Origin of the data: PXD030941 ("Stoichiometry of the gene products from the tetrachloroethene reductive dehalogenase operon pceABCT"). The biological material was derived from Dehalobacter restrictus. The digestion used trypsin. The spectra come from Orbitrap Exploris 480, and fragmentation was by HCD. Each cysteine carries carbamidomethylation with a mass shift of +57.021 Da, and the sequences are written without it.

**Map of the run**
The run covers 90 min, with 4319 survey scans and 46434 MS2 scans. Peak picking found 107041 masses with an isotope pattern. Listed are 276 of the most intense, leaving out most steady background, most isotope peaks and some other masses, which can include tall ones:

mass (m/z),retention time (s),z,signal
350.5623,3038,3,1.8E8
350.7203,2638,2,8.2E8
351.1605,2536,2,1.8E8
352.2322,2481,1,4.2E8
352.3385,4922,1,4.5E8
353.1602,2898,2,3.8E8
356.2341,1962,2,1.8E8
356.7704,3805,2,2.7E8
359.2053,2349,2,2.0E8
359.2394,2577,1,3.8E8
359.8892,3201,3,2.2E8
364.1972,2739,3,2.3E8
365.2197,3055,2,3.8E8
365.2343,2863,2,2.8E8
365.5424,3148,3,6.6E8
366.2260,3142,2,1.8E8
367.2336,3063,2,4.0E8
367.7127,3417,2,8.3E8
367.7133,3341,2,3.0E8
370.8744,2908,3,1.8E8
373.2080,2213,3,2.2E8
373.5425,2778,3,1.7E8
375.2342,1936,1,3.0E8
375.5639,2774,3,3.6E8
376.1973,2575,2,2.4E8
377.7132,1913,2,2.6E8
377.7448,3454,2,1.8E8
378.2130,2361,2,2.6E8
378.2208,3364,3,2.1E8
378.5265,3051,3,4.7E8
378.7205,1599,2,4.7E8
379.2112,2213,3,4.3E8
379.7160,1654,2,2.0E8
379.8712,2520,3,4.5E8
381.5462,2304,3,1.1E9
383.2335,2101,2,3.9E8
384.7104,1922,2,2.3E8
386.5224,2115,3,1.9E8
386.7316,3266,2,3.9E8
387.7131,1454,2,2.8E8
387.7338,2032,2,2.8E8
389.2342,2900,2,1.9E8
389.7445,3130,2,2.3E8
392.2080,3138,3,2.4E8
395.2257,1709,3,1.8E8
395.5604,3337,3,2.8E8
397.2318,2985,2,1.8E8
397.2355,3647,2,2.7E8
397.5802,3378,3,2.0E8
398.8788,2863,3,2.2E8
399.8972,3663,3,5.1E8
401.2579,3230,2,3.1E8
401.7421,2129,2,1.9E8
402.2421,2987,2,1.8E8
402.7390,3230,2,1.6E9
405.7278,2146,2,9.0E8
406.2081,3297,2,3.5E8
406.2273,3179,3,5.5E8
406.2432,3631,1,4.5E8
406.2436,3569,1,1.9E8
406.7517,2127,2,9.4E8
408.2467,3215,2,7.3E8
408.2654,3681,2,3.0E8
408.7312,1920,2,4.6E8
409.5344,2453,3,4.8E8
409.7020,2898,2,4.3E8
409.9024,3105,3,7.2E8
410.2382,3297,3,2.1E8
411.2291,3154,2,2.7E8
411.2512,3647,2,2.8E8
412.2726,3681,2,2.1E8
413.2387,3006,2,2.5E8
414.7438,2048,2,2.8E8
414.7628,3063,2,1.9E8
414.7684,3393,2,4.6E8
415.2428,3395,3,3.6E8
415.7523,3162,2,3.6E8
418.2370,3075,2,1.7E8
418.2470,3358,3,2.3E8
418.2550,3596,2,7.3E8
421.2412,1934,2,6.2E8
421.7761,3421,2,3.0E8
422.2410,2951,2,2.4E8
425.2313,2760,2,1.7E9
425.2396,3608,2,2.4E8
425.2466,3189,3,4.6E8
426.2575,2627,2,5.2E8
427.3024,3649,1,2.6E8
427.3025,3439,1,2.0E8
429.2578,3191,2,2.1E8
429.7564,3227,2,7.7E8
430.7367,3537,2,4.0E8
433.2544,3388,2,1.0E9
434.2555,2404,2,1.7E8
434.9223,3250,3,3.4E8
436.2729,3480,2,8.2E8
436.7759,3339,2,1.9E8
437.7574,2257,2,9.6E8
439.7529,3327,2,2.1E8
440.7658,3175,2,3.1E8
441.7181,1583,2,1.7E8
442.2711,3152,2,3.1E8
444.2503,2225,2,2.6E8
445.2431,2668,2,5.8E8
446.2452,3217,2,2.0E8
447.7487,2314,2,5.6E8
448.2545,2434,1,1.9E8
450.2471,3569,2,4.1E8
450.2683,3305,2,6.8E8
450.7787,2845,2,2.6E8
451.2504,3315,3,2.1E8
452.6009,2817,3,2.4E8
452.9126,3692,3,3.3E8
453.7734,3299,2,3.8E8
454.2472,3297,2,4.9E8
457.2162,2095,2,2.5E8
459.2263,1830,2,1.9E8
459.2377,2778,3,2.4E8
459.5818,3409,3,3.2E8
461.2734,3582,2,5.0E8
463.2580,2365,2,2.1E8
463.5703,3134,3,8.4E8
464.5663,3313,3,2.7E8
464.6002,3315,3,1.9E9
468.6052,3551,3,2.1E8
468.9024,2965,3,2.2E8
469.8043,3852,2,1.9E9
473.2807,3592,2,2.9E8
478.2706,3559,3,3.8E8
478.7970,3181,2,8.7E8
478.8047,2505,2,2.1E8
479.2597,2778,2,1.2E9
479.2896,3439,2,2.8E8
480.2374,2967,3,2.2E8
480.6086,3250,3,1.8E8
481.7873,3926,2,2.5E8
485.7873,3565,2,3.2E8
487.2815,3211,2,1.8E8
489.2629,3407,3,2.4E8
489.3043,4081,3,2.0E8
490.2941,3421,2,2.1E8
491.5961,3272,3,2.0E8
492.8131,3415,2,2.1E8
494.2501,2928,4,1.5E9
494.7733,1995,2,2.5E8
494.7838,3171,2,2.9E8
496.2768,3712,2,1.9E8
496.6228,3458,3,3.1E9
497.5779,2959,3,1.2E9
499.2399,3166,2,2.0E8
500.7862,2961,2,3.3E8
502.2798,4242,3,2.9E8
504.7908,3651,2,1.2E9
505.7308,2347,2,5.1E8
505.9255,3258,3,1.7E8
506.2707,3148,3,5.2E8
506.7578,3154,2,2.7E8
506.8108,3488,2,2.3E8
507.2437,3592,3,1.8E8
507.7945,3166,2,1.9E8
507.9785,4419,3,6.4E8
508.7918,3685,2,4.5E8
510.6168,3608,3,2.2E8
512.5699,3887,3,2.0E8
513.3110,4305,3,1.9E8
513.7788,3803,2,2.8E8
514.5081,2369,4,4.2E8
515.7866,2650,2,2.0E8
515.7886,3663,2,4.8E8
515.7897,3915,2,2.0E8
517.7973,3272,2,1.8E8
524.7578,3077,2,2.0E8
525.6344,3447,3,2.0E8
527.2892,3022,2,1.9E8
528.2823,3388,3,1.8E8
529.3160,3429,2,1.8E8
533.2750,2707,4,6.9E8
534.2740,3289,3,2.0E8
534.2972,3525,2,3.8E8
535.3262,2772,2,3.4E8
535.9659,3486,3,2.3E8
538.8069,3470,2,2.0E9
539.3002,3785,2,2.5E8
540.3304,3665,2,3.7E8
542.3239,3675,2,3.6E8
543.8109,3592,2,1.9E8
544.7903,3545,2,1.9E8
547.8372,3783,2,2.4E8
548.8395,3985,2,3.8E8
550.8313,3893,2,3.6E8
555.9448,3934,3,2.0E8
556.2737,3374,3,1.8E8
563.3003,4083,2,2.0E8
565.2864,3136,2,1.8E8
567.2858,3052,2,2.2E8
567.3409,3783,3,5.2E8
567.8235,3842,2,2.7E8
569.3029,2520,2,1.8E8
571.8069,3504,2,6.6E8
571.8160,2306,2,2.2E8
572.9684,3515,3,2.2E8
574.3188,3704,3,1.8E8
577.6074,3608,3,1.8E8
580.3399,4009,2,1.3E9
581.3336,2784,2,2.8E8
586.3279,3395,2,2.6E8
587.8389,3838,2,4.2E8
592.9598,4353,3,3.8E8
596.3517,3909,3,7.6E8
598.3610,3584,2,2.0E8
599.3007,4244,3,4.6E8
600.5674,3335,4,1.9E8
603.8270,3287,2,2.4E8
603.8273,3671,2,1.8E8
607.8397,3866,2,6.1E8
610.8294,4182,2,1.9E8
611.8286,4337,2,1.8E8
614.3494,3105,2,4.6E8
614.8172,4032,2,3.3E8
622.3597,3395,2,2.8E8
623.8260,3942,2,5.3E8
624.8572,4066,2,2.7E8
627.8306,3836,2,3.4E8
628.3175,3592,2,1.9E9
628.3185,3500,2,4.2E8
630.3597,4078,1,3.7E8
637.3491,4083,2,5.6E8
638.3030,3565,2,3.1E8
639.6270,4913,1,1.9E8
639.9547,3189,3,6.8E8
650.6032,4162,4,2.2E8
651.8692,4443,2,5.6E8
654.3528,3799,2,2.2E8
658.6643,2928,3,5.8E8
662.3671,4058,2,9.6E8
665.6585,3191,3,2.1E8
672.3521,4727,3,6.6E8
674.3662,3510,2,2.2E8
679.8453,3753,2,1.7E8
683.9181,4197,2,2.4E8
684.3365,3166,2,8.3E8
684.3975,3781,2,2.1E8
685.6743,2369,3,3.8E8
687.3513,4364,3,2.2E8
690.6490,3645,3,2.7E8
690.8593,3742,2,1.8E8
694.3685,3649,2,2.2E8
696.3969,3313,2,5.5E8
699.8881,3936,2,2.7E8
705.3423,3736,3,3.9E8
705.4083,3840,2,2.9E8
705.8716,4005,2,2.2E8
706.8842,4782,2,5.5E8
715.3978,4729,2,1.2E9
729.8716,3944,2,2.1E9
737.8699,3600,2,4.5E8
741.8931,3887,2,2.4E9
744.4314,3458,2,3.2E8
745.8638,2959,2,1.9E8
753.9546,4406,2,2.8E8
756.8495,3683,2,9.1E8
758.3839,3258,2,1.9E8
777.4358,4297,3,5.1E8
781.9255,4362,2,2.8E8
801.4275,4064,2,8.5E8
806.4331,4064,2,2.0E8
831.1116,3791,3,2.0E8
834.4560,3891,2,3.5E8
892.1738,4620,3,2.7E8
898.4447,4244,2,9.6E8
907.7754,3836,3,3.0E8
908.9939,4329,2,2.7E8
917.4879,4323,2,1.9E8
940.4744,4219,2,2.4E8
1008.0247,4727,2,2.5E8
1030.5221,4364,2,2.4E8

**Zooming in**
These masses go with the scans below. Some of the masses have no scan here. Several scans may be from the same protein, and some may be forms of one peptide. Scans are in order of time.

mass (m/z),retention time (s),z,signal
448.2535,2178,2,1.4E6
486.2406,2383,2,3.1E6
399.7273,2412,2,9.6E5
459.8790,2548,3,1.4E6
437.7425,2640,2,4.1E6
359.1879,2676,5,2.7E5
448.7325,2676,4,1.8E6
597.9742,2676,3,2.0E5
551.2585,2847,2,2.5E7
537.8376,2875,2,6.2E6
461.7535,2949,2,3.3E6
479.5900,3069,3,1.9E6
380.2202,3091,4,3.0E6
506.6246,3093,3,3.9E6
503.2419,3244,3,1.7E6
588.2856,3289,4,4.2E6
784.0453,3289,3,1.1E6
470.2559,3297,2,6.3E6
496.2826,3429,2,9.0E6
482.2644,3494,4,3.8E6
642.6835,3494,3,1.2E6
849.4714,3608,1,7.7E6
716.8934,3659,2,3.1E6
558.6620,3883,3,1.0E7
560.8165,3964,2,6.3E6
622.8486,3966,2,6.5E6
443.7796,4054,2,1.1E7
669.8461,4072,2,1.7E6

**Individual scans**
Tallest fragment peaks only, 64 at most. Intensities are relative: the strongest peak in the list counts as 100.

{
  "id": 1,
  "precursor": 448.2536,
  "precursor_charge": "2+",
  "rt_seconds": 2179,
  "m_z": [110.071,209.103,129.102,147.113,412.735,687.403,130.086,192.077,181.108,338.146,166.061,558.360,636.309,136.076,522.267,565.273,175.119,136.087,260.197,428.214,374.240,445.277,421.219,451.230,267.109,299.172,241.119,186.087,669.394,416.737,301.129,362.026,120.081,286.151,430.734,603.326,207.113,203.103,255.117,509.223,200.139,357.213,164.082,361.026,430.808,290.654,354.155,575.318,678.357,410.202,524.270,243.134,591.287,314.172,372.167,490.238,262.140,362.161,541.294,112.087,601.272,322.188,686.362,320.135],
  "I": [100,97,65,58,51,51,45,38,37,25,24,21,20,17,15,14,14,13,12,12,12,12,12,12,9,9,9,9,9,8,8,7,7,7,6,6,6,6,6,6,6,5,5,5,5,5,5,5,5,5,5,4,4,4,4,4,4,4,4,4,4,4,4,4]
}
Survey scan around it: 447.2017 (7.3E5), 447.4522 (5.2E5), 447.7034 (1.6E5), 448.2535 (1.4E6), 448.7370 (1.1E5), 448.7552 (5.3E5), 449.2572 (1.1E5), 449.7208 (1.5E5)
Hits:
* AHELANIK (0.99)
Peak assignments:
y1 147.113
y2 260.197
y3 374.240
y4 445.277
y5 558.360
y6 687.403
y7^2+ 412.735
b2 209.103
b3 338.146
b4 451.230
b5 522.267
b6 636.309
y1-18 129.102
y1-17 130.086
y3-17 357.213
y6-18 669.394
b3-18 320.135
a2 181.108
int. AN 186.087
int. EL 243.134
int. HE 267.109
int. LAN 299.172
int. ELA 314.172
int. ELAN 428.214
imm(H) 110.071

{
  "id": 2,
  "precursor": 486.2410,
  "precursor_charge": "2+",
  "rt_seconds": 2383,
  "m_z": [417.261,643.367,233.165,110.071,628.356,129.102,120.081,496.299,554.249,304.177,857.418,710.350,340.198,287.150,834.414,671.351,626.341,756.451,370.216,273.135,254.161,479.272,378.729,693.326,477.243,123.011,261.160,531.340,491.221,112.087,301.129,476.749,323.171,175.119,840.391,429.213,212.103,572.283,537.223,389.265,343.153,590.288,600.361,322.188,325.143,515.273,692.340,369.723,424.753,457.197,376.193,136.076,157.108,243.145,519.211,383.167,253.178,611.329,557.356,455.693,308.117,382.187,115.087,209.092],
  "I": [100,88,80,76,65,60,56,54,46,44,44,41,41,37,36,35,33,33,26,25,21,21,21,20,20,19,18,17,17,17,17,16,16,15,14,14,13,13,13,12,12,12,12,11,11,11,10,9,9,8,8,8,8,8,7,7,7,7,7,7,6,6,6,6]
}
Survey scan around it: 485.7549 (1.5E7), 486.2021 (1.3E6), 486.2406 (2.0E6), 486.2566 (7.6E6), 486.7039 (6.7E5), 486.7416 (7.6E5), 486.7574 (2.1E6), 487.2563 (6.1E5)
Hits:
* HYVYAYR (0.95)
Peak assignments:
y1 175.119
y4 572.283
y5 671.351
y6 834.414
b2 301.129
y1-18 157.108
b3-18 382.187
a2 273.135
imm(H) 110.071
imm(R-17) 112.087
imm(Y) 136.076

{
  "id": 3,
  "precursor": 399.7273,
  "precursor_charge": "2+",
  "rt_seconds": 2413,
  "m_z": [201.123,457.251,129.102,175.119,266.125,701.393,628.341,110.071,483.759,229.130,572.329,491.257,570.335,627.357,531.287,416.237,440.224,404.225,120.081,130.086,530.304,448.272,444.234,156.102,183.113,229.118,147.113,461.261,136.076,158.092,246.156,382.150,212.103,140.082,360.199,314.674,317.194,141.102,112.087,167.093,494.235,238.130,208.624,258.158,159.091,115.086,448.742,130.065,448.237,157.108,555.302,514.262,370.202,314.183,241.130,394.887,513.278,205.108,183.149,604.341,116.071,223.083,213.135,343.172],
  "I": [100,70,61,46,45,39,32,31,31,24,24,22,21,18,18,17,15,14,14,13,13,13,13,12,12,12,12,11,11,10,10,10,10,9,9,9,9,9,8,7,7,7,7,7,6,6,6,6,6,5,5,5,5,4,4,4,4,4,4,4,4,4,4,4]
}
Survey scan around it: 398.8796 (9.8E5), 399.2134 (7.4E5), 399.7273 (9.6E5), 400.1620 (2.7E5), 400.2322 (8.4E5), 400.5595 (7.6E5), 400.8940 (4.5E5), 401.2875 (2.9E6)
Hits:
* EVLPNAR (0.98)
Peak assignments:
y1 175.119
y2 246.156
y3 360.199
y4 457.251
y4^2+ 229.130
y5 570.335
b2 229.118
y1-18 157.108
y1-17 158.092
y3-17 343.172
y4-17 440.224
a2 201.123
imm(R-17) 112.087
Probable second peptide in the scan: RTWKPNLQR/3 at m/z 400.23, with b2 258.158, b3 444.234, y4 530.304, b4 572.329, y5 627.357

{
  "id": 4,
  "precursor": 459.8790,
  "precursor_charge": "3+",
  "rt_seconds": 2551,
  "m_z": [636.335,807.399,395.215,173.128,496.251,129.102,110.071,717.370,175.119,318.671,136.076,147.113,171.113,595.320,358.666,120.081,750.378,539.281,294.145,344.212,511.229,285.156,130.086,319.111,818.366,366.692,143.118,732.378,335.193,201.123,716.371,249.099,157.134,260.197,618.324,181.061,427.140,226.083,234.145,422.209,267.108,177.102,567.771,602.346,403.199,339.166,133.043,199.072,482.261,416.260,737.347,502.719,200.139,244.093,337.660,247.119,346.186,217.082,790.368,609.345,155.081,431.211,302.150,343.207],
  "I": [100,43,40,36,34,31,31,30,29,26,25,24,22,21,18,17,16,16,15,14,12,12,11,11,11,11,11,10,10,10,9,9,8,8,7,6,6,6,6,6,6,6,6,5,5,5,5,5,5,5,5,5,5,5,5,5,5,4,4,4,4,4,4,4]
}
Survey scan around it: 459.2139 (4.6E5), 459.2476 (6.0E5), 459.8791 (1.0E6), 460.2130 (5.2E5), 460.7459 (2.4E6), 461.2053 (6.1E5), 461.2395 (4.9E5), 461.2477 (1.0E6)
Hits:
* ENLCEHVGTYR (0.99)
Peak assignments:
y1 175.119
y4 496.251
y5 595.320
y6 732.378
y6^2+ 366.692
y7^2+ 431.211
y8^2+ 511.229
y9^2+ 567.771
b2 244.093
y8-17^2+ 502.719
b2-18 226.083
b3-18 339.166
int. CEH 427.140
imm(H) 110.071
imm(C(cam)) 133.043
imm(Y) 136.076

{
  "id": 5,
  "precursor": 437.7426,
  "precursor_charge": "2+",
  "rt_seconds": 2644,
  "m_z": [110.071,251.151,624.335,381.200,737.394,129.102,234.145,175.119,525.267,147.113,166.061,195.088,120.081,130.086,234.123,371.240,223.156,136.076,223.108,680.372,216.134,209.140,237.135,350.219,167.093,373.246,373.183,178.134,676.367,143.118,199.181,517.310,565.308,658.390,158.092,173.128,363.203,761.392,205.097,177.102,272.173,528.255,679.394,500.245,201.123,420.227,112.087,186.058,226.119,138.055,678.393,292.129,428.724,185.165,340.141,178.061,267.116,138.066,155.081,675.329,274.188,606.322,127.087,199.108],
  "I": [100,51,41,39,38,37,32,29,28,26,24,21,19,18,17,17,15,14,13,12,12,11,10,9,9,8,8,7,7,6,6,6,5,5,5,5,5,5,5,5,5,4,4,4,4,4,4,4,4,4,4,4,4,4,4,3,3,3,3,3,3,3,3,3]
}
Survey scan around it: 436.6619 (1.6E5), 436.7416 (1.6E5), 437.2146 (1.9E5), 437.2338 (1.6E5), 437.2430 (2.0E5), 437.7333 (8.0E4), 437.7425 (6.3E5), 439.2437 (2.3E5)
Hits: unassigned

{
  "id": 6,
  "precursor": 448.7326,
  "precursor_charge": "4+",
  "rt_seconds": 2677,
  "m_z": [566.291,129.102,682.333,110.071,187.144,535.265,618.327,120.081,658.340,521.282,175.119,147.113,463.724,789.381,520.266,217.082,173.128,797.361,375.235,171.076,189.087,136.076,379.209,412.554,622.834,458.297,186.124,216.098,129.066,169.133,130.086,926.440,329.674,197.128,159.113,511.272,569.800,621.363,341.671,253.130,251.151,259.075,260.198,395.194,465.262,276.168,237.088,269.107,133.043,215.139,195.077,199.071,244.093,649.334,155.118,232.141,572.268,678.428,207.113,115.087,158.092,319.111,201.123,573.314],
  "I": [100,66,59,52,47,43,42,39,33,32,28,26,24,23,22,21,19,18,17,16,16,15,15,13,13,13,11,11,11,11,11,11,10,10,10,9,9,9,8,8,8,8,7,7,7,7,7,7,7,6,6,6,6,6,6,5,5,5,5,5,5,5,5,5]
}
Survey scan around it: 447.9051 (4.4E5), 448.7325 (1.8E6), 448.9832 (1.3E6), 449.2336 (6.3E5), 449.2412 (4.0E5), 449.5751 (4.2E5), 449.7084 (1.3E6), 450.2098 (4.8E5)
Hits:
* NEQGKPVLHMHAAFGR (0.99)
Peak assignments:
y1 175.119
y2 232.141
y3 379.209
y5 521.282
y6 658.340
y6^2+ 329.674
y7 789.381
y7^2+ 395.194
y8 926.440
y8^2+ 463.724
y9^2+ 520.266
y10^2+ 569.800
y11^2+ 618.327
y11^3+ 412.554
b2 244.093
y1-17 158.092
a2 216.098
imm(H) 110.071
imm(F) 120.081
Probable second peptide in the scan: TDFCVTR/2 at m/z 449.71, with b2 217.082, y2 276.168, y3 375.235, y4 535.265, y5 682.333, y6 797.361

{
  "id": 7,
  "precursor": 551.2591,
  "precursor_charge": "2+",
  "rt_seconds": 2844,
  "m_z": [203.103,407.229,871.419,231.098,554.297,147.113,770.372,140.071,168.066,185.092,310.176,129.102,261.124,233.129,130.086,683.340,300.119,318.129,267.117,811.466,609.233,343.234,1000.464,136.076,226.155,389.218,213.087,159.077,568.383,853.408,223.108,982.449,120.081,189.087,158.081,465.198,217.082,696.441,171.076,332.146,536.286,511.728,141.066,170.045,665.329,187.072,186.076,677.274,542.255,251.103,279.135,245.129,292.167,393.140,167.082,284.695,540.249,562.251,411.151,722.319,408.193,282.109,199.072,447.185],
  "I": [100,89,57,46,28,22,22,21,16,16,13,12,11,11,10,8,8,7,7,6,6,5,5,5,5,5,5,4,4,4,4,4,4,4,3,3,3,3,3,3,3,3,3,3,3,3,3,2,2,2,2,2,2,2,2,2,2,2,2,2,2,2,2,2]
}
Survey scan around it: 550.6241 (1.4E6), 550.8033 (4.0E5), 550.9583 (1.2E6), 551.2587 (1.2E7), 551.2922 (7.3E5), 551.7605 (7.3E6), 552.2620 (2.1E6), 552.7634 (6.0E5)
Hits:
* TETSEFPYK (0.99)
Peak assignments:
y1 147.113
y2 310.176
y3 407.229
y4 554.297
y5 683.340
y6 770.372
y7 871.419
y8 1000.464
b2 231.098
b3 332.146
y1-18 129.102
y1-17 130.086
y2-18 292.167
y3-18 389.218
y4-18 536.286
y5-18 665.329
y7-18 853.408
y8-18 982.449
b2-18 213.087
b6-18 677.274
a2 203.103
parent-18^2+ 542.255
int. TS-18 171.076
int. TS 189.087
int. SE-18 199.072
int. SE 217.082
int. PY-28 233.129
int. FP 245.129
int. PY 261.124
int. ETS-18 300.119
int. ETS 318.129
int. FPY 408.193
int. TSEF 465.198
imm(F) 120.081
imm(Y) 136.076

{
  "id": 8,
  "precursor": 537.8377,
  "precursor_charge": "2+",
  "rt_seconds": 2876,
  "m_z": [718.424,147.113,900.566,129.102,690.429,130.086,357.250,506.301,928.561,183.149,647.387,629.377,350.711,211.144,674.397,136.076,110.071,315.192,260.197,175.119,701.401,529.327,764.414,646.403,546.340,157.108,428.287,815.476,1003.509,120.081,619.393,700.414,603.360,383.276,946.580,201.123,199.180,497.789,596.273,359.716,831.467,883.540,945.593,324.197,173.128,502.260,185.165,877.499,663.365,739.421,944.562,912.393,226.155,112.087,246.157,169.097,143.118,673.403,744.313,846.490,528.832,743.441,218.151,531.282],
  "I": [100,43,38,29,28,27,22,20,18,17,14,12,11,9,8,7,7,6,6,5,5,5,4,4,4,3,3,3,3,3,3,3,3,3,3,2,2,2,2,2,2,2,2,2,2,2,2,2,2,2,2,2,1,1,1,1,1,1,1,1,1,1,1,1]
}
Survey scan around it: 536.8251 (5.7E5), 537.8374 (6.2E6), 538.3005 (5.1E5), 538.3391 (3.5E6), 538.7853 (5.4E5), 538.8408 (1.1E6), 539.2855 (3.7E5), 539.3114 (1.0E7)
Hits:
* RIIYTAPIK (0.99)
Peak assignments:
y1 147.113
y2 260.197
y3 357.250
y4 428.287
b3 383.276
b4 546.340
b5 647.387
b5^2+ 324.197
b6 718.424
b6^2+ 359.716
b7 815.476
b8 928.561
y1-18 129.102
y1-17 130.086
b5-18 629.377
b5-18^2+ 315.192
b6-18 700.414
b6-17 701.401
b6-18^2+ 350.711
a5 619.393
a6 690.429
a8 900.566
parent-18^2+ 528.832
int. AP 169.097
int. PI-28 183.149
int. PI 211.144
imm(R-17) 112.087
imm(Y) 136.076

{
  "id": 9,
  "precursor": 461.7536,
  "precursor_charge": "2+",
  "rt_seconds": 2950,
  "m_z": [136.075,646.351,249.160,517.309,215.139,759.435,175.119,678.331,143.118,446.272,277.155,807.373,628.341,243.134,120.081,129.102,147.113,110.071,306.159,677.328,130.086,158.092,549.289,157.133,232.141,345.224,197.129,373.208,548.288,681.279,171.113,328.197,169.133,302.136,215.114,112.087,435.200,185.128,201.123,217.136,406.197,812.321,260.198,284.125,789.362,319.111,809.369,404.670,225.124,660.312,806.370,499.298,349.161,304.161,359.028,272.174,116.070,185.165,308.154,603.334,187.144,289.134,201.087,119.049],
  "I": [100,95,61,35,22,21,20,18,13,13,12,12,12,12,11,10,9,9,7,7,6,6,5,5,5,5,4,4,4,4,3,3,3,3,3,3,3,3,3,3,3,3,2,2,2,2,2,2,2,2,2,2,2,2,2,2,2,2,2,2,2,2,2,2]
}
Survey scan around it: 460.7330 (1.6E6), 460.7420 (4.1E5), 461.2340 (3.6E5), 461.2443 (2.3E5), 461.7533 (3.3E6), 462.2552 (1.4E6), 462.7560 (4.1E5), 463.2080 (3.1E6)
Hits:
* YLEATLGR (0.99)
Peak assignments:
y1 175.119
y2 232.141
y3 345.224
y4 446.272
y5 517.309
y6 646.351
y7 759.435
b2 277.155
b3 406.197
y1-17 158.092
y2-17 215.114
y3-17 328.197
y5-18 499.298
y6-18 628.341
a2 249.160
int. LG-28 143.118
int. LG 171.113
int. TL-28 187.144
int. TL-18 197.129
int. EA 201.087
int. TL 215.139
int. LE-18 225.124
int. LE 243.134
int. EAT-18 284.125
int. EAT 302.136
imm(R-17) 112.087
imm(Y) 136.075

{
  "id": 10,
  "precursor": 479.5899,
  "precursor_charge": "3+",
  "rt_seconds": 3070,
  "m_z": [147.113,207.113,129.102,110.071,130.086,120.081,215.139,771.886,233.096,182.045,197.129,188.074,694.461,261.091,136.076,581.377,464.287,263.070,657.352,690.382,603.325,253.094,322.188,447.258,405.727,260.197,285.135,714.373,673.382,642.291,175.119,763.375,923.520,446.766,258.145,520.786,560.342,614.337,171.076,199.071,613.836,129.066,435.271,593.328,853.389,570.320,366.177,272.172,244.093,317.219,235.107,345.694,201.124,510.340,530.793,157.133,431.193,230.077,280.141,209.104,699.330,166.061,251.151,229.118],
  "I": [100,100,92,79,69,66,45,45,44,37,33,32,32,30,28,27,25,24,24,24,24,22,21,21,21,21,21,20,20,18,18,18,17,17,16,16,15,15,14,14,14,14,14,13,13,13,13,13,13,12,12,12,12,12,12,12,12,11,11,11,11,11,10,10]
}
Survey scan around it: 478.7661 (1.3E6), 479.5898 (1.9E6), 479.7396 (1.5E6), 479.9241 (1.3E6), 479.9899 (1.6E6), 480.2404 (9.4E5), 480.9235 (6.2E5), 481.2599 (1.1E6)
Hits:
* SFAAHSYILTAQK (0.99)
Peak assignments:
y1 147.113
y4 447.258
y5 560.342
y8 923.520
y9^2+ 530.793
b2 235.107
y1-18 129.102
y1-17 130.086
y2-17 258.145
a2 207.113
int. AAH 280.141
imm(H) 110.071
imm(F) 120.081
imm(Y) 136.076
Probable second peptide in the scan: MEIDNSSVGRHPEFGIK/4 at m/z 479.74, with y2 260.197, b2 261.091, y3 317.219, y4 464.287, y5 593.328, y6 690.382

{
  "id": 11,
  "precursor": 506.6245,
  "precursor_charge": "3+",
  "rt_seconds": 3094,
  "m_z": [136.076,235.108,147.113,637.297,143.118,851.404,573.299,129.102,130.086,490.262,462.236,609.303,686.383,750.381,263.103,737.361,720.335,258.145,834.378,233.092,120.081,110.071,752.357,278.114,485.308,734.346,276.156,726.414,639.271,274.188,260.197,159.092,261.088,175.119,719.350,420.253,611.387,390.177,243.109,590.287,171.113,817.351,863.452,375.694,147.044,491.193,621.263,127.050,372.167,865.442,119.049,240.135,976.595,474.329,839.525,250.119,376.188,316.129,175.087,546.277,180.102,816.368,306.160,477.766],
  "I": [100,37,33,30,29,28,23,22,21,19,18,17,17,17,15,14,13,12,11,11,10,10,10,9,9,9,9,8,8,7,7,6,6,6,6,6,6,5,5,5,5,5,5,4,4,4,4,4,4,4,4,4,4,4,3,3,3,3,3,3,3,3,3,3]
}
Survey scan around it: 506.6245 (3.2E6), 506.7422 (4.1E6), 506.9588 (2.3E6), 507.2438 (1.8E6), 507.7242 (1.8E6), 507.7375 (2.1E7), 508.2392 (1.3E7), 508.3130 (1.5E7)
Hits:
* GIAYHHAGLLPLQK (0.90)
Peak assignments:
y1 147.113
y4 485.308
y8 839.525
y9 976.595
b2 171.113
b7 750.381
b7^2+ 375.694
b13^2+ 686.383
y1-18 129.102
y1-17 130.086
y2-17 258.145
a2 143.118
int. AYH 372.167
imm(H) 110.071
imm(Y) 136.076

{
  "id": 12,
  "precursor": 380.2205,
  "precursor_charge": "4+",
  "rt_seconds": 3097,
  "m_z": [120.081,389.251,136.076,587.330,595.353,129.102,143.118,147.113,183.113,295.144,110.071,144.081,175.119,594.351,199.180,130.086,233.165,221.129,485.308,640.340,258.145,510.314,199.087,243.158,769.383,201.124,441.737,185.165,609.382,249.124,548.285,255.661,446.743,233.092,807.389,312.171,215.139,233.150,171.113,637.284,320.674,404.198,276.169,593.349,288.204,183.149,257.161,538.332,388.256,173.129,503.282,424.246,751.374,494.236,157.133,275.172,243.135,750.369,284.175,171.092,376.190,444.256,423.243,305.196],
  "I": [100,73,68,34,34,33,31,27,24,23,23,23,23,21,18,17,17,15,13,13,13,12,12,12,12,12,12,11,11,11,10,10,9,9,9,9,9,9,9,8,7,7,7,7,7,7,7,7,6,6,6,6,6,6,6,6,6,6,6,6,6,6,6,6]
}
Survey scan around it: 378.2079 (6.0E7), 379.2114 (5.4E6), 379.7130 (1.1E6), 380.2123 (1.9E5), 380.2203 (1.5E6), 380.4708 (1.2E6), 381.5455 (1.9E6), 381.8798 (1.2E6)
Same neutral mass as scan 11, at another charge and at about the same time. Shared peaks include that scan's b2, b7, y1 and y4.
Hits:
* GIAYHHAGLLPLQK (0.99)
Peak assignments:
y1 147.113
y2 275.172
y3 388.256
y4 485.308
y4^2+ 243.158
b2 171.113
b7 750.369
b8 807.389
b8^2+ 404.198
y1-18 129.102
y1-17 130.086
y2-18 257.161
y2-17 258.145
a2 143.118
imm(H) 110.071
imm(Y) 136.076

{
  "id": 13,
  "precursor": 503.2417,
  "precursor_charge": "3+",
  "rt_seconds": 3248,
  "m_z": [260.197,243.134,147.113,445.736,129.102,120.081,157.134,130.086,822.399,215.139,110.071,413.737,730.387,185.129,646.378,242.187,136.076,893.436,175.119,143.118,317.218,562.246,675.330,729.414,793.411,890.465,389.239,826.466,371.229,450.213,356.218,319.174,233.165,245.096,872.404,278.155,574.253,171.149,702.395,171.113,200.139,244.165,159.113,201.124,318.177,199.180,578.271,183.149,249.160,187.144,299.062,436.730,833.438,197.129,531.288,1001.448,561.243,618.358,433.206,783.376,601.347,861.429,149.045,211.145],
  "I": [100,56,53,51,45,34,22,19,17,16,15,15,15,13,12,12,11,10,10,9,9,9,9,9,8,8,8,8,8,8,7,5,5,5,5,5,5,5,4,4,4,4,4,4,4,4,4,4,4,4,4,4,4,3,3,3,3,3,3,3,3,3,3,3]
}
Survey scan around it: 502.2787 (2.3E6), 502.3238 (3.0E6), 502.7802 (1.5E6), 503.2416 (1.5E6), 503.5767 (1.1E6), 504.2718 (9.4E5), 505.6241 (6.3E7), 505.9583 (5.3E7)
Hits:
* ALANHEFFQMSGR (0.99)
Peak assignments:
y1 175.119
y3 319.174
y4 450.213
y5 578.271
y7 872.404
y8 1001.448
b2 185.129
b7 783.376
y5-17 561.243
a2 157.134
imm(H) 110.071
imm(F) 120.081
Probable second peptide in the scan: IPM[Oxidation]TLDGLK/2 at m/z 502.28, with y1 147.113, b2 211.145, y2 260.197, y3 317.218, y6 646.378, y7 793.411, y8 890.465

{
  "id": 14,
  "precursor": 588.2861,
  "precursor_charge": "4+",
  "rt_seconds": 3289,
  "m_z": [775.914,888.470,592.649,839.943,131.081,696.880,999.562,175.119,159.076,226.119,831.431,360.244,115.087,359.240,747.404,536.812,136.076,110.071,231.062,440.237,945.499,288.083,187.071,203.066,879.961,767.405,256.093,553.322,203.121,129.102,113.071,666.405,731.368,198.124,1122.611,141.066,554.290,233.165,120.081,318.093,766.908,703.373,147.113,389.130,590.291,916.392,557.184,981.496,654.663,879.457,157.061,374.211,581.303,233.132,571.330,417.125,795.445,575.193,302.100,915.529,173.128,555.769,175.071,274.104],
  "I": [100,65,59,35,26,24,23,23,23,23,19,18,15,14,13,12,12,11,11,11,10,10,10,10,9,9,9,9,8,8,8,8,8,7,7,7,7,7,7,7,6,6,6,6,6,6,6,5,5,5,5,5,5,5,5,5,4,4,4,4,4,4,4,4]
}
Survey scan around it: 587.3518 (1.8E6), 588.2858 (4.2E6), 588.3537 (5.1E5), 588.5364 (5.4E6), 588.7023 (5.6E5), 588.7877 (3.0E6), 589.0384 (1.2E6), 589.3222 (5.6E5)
Hits:
* ASDDGEPQGTGGRPVMELLQHR (0.99)
Peak assignments:
y1 175.119
y3 440.237
y4 553.322
y5 666.405
y6 795.445
y9 1122.611
y12^2+ 696.880
y13^2+ 747.404
y14^2+ 775.914
y15^2+ 839.943
y16^2+ 888.470
y16^3+ 592.649
y18^2+ 981.496
y18^3+ 654.663
b2 159.076
b3 274.104
b4 389.130
b6 575.193
y14-18^2+ 766.908
y14-17^2+ 767.405
y15-17^2+ 831.431
y16-18^2+ 879.457
y16-17^2+ 879.961
b2-18 141.066
b3-18 256.093
b6-18 557.184
a2 131.081
int. SD-28 175.071
int. GE 187.071
int. PQ-28 198.124
int. SD 203.066
int. PQ 226.119
int. DD 231.062
int. DDG 288.083
int. DGE 302.100
int. SDD 318.093
int. DDGE 417.125
imm(H) 110.071

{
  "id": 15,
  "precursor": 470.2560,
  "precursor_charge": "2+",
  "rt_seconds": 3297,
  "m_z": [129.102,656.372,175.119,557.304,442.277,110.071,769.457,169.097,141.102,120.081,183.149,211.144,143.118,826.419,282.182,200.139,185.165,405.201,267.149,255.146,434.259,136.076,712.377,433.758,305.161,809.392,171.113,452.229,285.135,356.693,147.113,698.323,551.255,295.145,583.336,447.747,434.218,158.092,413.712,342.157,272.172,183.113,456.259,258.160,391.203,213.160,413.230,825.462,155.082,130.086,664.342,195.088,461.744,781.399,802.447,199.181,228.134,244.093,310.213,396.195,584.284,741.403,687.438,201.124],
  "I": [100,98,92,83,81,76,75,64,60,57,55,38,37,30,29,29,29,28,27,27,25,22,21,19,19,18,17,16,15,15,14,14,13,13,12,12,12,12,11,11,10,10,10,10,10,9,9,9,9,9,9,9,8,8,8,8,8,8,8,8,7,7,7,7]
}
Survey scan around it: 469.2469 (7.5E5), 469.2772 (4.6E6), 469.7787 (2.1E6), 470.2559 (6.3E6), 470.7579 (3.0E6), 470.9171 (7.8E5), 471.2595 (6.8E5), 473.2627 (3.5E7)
Hits: no confident match

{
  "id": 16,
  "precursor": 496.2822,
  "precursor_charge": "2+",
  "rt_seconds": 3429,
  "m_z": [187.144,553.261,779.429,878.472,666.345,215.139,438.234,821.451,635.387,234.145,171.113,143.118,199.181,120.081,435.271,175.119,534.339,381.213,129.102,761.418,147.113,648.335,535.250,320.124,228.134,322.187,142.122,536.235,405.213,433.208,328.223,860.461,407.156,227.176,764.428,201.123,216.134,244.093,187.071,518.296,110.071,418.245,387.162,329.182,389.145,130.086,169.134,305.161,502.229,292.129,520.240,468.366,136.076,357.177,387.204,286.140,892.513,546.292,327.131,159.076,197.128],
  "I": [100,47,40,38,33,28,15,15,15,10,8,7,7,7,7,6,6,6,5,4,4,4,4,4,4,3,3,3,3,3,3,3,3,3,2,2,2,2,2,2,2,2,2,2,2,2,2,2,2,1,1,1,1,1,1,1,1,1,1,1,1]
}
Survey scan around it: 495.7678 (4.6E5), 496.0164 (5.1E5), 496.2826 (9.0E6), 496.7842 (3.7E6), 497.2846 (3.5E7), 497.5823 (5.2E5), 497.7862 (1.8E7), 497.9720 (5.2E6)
Hits:
* LGGETVLFR (0.99)
Peak assignments:
y1 175.119
y2 322.187
y3 435.271
y4 534.339
y5 635.387
y6 764.428
y7 821.451
y8 878.472
b2 171.113
b3 228.134
b4 357.177
y2-17 305.161
y3-17 418.245
y8-18 860.461
a2 143.118
a4 329.182
int. GGE 244.093
imm(F) 120.081

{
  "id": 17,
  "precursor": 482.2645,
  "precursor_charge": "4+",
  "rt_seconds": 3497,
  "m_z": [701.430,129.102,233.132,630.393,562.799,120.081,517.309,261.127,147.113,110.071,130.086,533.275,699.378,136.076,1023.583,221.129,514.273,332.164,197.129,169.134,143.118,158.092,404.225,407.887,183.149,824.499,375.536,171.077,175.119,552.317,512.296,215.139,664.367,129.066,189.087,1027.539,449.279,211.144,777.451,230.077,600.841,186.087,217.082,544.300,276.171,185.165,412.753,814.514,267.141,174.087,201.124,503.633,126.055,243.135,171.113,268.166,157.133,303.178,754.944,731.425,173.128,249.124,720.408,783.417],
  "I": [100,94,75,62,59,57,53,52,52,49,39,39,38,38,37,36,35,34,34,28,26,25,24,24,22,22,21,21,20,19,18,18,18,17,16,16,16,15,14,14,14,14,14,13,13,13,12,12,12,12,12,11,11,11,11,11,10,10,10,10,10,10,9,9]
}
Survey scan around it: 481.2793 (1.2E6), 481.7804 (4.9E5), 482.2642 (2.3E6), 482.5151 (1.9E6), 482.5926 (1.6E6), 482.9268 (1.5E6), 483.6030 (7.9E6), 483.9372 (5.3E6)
Hits:
* TDNSPLFKPTSHLDLIK (0.90)
Peak assignments:
y1 147.113
y9 1023.583
y9^2+ 512.296
y13^2+ 754.944
y13^3+ 503.633
b2 217.082
y1-18 129.102
y1-17 130.086
a2 189.087
imm(H) 110.071
imm(F) 120.081

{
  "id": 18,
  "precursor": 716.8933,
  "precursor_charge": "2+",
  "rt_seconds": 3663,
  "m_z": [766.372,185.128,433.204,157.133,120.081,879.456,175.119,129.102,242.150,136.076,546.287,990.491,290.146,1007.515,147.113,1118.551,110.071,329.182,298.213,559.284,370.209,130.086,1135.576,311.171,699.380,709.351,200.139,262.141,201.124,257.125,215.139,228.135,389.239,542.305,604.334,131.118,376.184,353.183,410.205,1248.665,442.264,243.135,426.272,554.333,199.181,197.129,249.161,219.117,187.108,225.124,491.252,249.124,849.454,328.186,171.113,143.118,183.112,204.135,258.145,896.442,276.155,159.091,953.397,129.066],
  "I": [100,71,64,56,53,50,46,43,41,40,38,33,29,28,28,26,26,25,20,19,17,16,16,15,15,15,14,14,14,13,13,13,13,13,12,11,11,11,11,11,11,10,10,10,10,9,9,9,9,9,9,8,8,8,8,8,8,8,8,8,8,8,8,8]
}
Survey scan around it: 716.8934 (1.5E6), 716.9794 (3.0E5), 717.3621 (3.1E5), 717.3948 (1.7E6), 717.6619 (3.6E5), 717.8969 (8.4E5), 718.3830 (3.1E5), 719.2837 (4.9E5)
Hits:
* ALLQQIGYIGNDK (0.99)
Peak assignments:
y1 147.113
y2 262.141
y3 376.184
y4 433.204
y5 546.287
y6 709.351
y7 766.372
y8 879.456
y9 1007.515
y10 1135.576
y11 1248.665
b2 185.128
b3 298.213
b4 426.272
b5 554.333
y1-18 129.102
y1-17 130.086
y9-17 990.491
y10-17 1118.551
y10-18^2+ 559.284
a2 157.133
int. IG-28 143.118
int. IG 171.113
int. LQ 242.150
int. QQ 257.125
int. LQQ 370.209
imm(Y) 136.076

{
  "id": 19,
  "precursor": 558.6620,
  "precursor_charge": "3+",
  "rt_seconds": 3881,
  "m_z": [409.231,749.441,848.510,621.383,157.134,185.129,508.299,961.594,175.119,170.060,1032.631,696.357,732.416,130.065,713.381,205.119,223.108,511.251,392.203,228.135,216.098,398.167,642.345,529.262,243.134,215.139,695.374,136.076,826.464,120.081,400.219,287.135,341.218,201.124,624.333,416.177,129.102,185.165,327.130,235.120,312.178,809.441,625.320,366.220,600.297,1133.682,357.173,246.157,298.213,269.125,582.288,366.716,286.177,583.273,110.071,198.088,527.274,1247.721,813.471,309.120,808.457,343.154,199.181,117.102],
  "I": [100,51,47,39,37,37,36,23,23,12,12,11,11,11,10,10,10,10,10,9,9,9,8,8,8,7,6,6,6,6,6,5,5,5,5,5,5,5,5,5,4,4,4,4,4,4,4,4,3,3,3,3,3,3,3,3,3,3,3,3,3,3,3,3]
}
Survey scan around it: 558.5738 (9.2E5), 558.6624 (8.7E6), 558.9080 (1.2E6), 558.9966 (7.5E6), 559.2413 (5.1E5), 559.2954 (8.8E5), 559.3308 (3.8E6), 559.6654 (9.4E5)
Hits:
* LALENTAIVQLVPHR (0.99)
Peak assignments:
y1 175.119
y2 312.178
y3 409.231
y3^2+ 205.119
y4 508.299
y5 621.383
y6 749.441
y7 848.510
y8 961.594
y9 1032.631
y10 1133.682
y11 1247.721
b2 185.129
b3 298.213
b6 642.345
b7 713.381
b8 826.464
y3-17 392.203
y6-17 732.416
b6-18 624.333
b6-17 625.320
b7-18 695.374
b7-17 696.357
b8-18 808.457
b8-17 809.441
a2 157.134
int. NT-18 198.088
int. LE-28 215.139
int. NT 216.098
int. VQ 228.135
int. PH 235.120
int. LE 243.134
int. NTA-18 269.125
int. TAI 286.177
int. NTA 287.135
int. IVQ 341.218
int. NTAI 400.219
int. ENTA 416.177
imm(H) 110.071

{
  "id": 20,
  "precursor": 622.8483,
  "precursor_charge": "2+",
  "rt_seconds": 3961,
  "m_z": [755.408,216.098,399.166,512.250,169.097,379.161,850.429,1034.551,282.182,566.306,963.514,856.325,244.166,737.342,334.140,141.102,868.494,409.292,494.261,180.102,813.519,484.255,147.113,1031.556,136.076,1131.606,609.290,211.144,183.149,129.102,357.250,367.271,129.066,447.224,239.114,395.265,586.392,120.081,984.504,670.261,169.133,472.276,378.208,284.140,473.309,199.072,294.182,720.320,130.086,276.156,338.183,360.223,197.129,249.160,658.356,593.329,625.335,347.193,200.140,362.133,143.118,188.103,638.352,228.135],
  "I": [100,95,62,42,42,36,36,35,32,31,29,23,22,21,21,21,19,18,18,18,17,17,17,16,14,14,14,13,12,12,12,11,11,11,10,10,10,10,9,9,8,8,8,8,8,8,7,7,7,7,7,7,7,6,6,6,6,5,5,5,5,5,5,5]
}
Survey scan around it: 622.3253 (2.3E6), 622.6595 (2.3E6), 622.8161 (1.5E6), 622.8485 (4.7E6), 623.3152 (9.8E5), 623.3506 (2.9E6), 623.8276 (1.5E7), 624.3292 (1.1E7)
Hits:
* IPAIIQDFAEK (0.99)
Peak assignments:
y1 147.113
y2 276.156
y3 347.193
y4 494.261
y5 609.290
y6 737.342
y7 850.429
y8 963.514
y9 1034.551
y10 1131.606
y10^2+ 566.306
b2 211.144
b3 282.182
b4 395.265
y1-18 129.102
y1-17 130.086
y6-17 720.320
a2 183.149
a4 367.271
int. DFA 334.140
int. PAIIQD 638.352
imm(F) 120.081
Probable second peptide in the scan: THVGCDADPVNILLGGVK/3 at m/z 622.33, with b2 239.114, b3 338.183, y4 360.223, y5 473.309, y6 586.392, b6 670.261, y8 813.519, b8 856.325

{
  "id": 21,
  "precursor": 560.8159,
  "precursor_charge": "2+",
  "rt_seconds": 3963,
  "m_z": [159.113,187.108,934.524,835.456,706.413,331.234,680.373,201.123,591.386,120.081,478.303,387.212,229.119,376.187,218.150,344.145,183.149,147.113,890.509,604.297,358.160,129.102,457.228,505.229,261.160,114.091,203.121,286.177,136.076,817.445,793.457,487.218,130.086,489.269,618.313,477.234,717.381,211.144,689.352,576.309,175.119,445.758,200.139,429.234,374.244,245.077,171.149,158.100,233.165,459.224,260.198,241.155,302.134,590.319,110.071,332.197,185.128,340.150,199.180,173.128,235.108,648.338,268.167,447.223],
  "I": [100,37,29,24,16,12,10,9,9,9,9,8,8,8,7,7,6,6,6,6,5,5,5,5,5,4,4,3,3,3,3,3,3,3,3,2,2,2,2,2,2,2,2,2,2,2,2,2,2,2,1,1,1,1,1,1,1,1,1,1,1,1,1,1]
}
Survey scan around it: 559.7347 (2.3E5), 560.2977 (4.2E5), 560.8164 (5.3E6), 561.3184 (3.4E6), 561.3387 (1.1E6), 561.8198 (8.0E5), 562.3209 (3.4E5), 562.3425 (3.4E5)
Hits:
* SVVEDLFLAK (0.99)
Peak assignments:
y1 147.113
y2 218.150
y3 331.234
y4 478.303
y5 591.386
y6 706.413
y7 835.456
y8 934.524
b2 187.108
b3 286.177
y1-18 129.102
y1-17 130.086
y2-18 200.139
y2-17 201.123
y7-18 817.445
b3-18 268.167
a2 159.113
int. LA 185.128
int. VE 229.119
int. LF-28 233.165
int. ED 245.077
int. LF 261.160
int. FLA 332.197
int. EDL-18 340.150
int. VED 344.145
int. EDL 358.160
int. LFL 374.244
int. DLF 376.187
int. VEDL 457.228
int. DLFL 489.269
int. EDLF 505.229
imm(F) 120.081

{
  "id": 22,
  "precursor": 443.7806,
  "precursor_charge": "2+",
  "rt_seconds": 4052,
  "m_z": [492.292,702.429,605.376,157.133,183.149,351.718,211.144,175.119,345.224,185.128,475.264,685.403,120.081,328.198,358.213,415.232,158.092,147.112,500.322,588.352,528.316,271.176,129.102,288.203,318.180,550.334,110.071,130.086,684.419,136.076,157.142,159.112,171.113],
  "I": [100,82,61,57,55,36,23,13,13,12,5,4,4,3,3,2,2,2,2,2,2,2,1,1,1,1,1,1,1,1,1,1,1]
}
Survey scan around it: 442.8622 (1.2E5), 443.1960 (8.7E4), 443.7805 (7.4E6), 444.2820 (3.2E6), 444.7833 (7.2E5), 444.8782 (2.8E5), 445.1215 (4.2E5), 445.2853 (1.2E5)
Hits:
* ALPLFGLR (0.98)
Peak assignments:
y1 175.119
y2 288.203
y3 345.224
y4 492.292
y5 605.376
y6 702.429
y6^2+ 351.718
b2 185.128
y1-17 158.092
y2-17 271.176
y3-17 328.198
y4-17 475.264
y5-17 588.352
y6-17 685.403
a2 157.133
int. GL 171.113
int. LP-28 183.149
int. LP 211.144
int. LFG 318.180
int. PLF 358.213
int. PLFG 415.232
int. PLFGL 528.316
imm(F) 120.081

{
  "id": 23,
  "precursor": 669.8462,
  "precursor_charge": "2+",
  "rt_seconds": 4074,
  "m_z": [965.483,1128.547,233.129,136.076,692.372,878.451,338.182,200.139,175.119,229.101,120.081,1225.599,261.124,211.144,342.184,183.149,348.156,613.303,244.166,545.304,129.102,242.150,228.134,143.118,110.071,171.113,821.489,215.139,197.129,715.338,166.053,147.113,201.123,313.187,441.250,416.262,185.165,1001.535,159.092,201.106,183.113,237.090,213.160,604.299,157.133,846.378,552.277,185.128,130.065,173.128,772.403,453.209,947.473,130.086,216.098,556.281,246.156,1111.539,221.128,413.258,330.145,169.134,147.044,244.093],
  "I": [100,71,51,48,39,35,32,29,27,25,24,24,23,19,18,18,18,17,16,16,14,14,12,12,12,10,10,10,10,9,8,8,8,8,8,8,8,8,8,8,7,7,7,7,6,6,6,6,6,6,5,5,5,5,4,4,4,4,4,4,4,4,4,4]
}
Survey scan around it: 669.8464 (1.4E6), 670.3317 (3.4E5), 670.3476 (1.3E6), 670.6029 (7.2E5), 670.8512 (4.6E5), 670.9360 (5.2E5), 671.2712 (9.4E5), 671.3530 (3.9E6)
Hits:
* IPYSWFEQIR (0.99)
Peak assignments:
y1 175.119
y3 416.262
y4 545.304
y5 692.372
y6 878.451
y7 965.483
y8 1128.547
y9 1225.599
y9^2+ 613.303
b2 211.144
y7-18 947.473
y9-18^2+ 604.299
a2 183.149
int. PY-28 233.129
int. QI 242.150
int. PY 261.124
int. PYS-18 330.145
int. PYS 348.156
imm(F) 120.081
imm(Y) 136.076
imm(W) 159.092

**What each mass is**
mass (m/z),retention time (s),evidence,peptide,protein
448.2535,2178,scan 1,AHELANIK,DEAD/DEAH box helicase (A0A857DI50)
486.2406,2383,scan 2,HYVYAYR,YigZ family protein (A0A857DHD5)
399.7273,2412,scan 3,EVLPNAR,YigZ family protein (A0A857DHD5)
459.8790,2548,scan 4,ENLCEHVGTYR,DEAD/DEAH box helicase (A0A857DI50)
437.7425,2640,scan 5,unlabelled,-
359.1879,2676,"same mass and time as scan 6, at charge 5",NEQGKPVLHMHAAFGR,DUF296 domain-containing protein (A0A857DLK5)
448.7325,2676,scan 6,NEQGKPVLHMHAAFGR,DUF296 domain-containing protein (A0A857DLK5)
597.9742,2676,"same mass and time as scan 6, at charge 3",NEQGKPVLHMHAAFGR,DUF296 domain-containing protein (A0A857DLK5)
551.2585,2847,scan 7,TETSEFPYK,-
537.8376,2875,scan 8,RIIYTAPIK,DEAD/DEAH box helicase (A0A857DI50)
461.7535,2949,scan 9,YLEATLGR,DUF296 domain-containing protein (A0A857DLK5)
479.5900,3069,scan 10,SFAAHSYILTAQK,DEAD/DEAH box helicase (A0A857DI50)
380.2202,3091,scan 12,GIAYHHAGLLPLQK,DEAD/DEAH box helicase (A0A857DI50)
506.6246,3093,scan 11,GIAYHHAGLLPLQK,DEAD/DEAH box helicase (A0A857DI50)
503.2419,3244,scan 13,ALANHEFFQMSGR,DEAD/DEAH box helicase (A0A857DI50)
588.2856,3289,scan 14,ASDDGEPQGTGGRPVMELLQHR,YigZ family protein (A0A857DHD5)
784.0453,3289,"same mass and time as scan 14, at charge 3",ASDDGEPQGTGGRPVMELLQHR,YigZ family protein (A0A857DHD5)
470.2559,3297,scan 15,unlabelled,-
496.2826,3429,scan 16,LGGETVLFR,Acetyl-CoA decarbonylase/synthase complex subunit gamma (A0A857DDL7)
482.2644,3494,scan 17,TDNSPLFKPTSHLDLIK,DEAD/DEAH box helicase (A0A857DI50)
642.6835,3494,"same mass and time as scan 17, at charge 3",TDNSPLFKPTSHLDLIK,DEAD/DEAH box helicase (A0A857DI50)
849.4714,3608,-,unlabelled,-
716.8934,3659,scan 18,ALLQQIGYIGNDK,DEAD/DEAH box helicase (A0A857DI50)
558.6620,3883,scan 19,LALENTAIVQLVPHR,YigZ family protein (A0A857DHD5)
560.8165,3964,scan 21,SVVEDLFLAK,DEAD/DEAH box helicase (A0A857DI50)
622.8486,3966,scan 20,IPAIIQDFAEK,DUF296 domain-containing protein (A0A857DLK5)
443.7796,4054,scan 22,ALPLFGLR,Acetyl-CoA decarbonylase/synthase complex subunit gamma (A0A857DDL7)
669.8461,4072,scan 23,IPYSWFEQIR,YigZ family protein (A0A857DHD5)

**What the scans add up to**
- Scans 1, 4, 8, 10, 11, 12, 13, 17, 18 and 21: 9 peptides of DEAD/DEAH box helicase (GQ588_06430, A0A857DI50). These scans cover residues 54-62, 219-235, 258-265, 304-327, 364-376, 443-455, 472-482 and 582-594 of its 751 residues.
- Scans 2, 3, 14, 19 and 23: 5 peptides of YigZ family protein (GQ588_06480, A0A857DHD5). These scans cover residues 44-57, 66-87, 120-134 and 140-149 of its 208 residues.
- Scans 6, 9 and 20: 3 peptides of DUF296 domain-containing protein (GQ588_12110, A0A857DLK5). These scans cover residues 3-10, 22-32 and 86-101 of its 148 residues.
- Scans 16 and 22: 2 peptides of Acetyl-CoA decarbonylase/synthase complex subunit gamma (GQ588_00920, A0A857DDL7). These scans cover residues 75-83 and 304-311 of its 451 residues.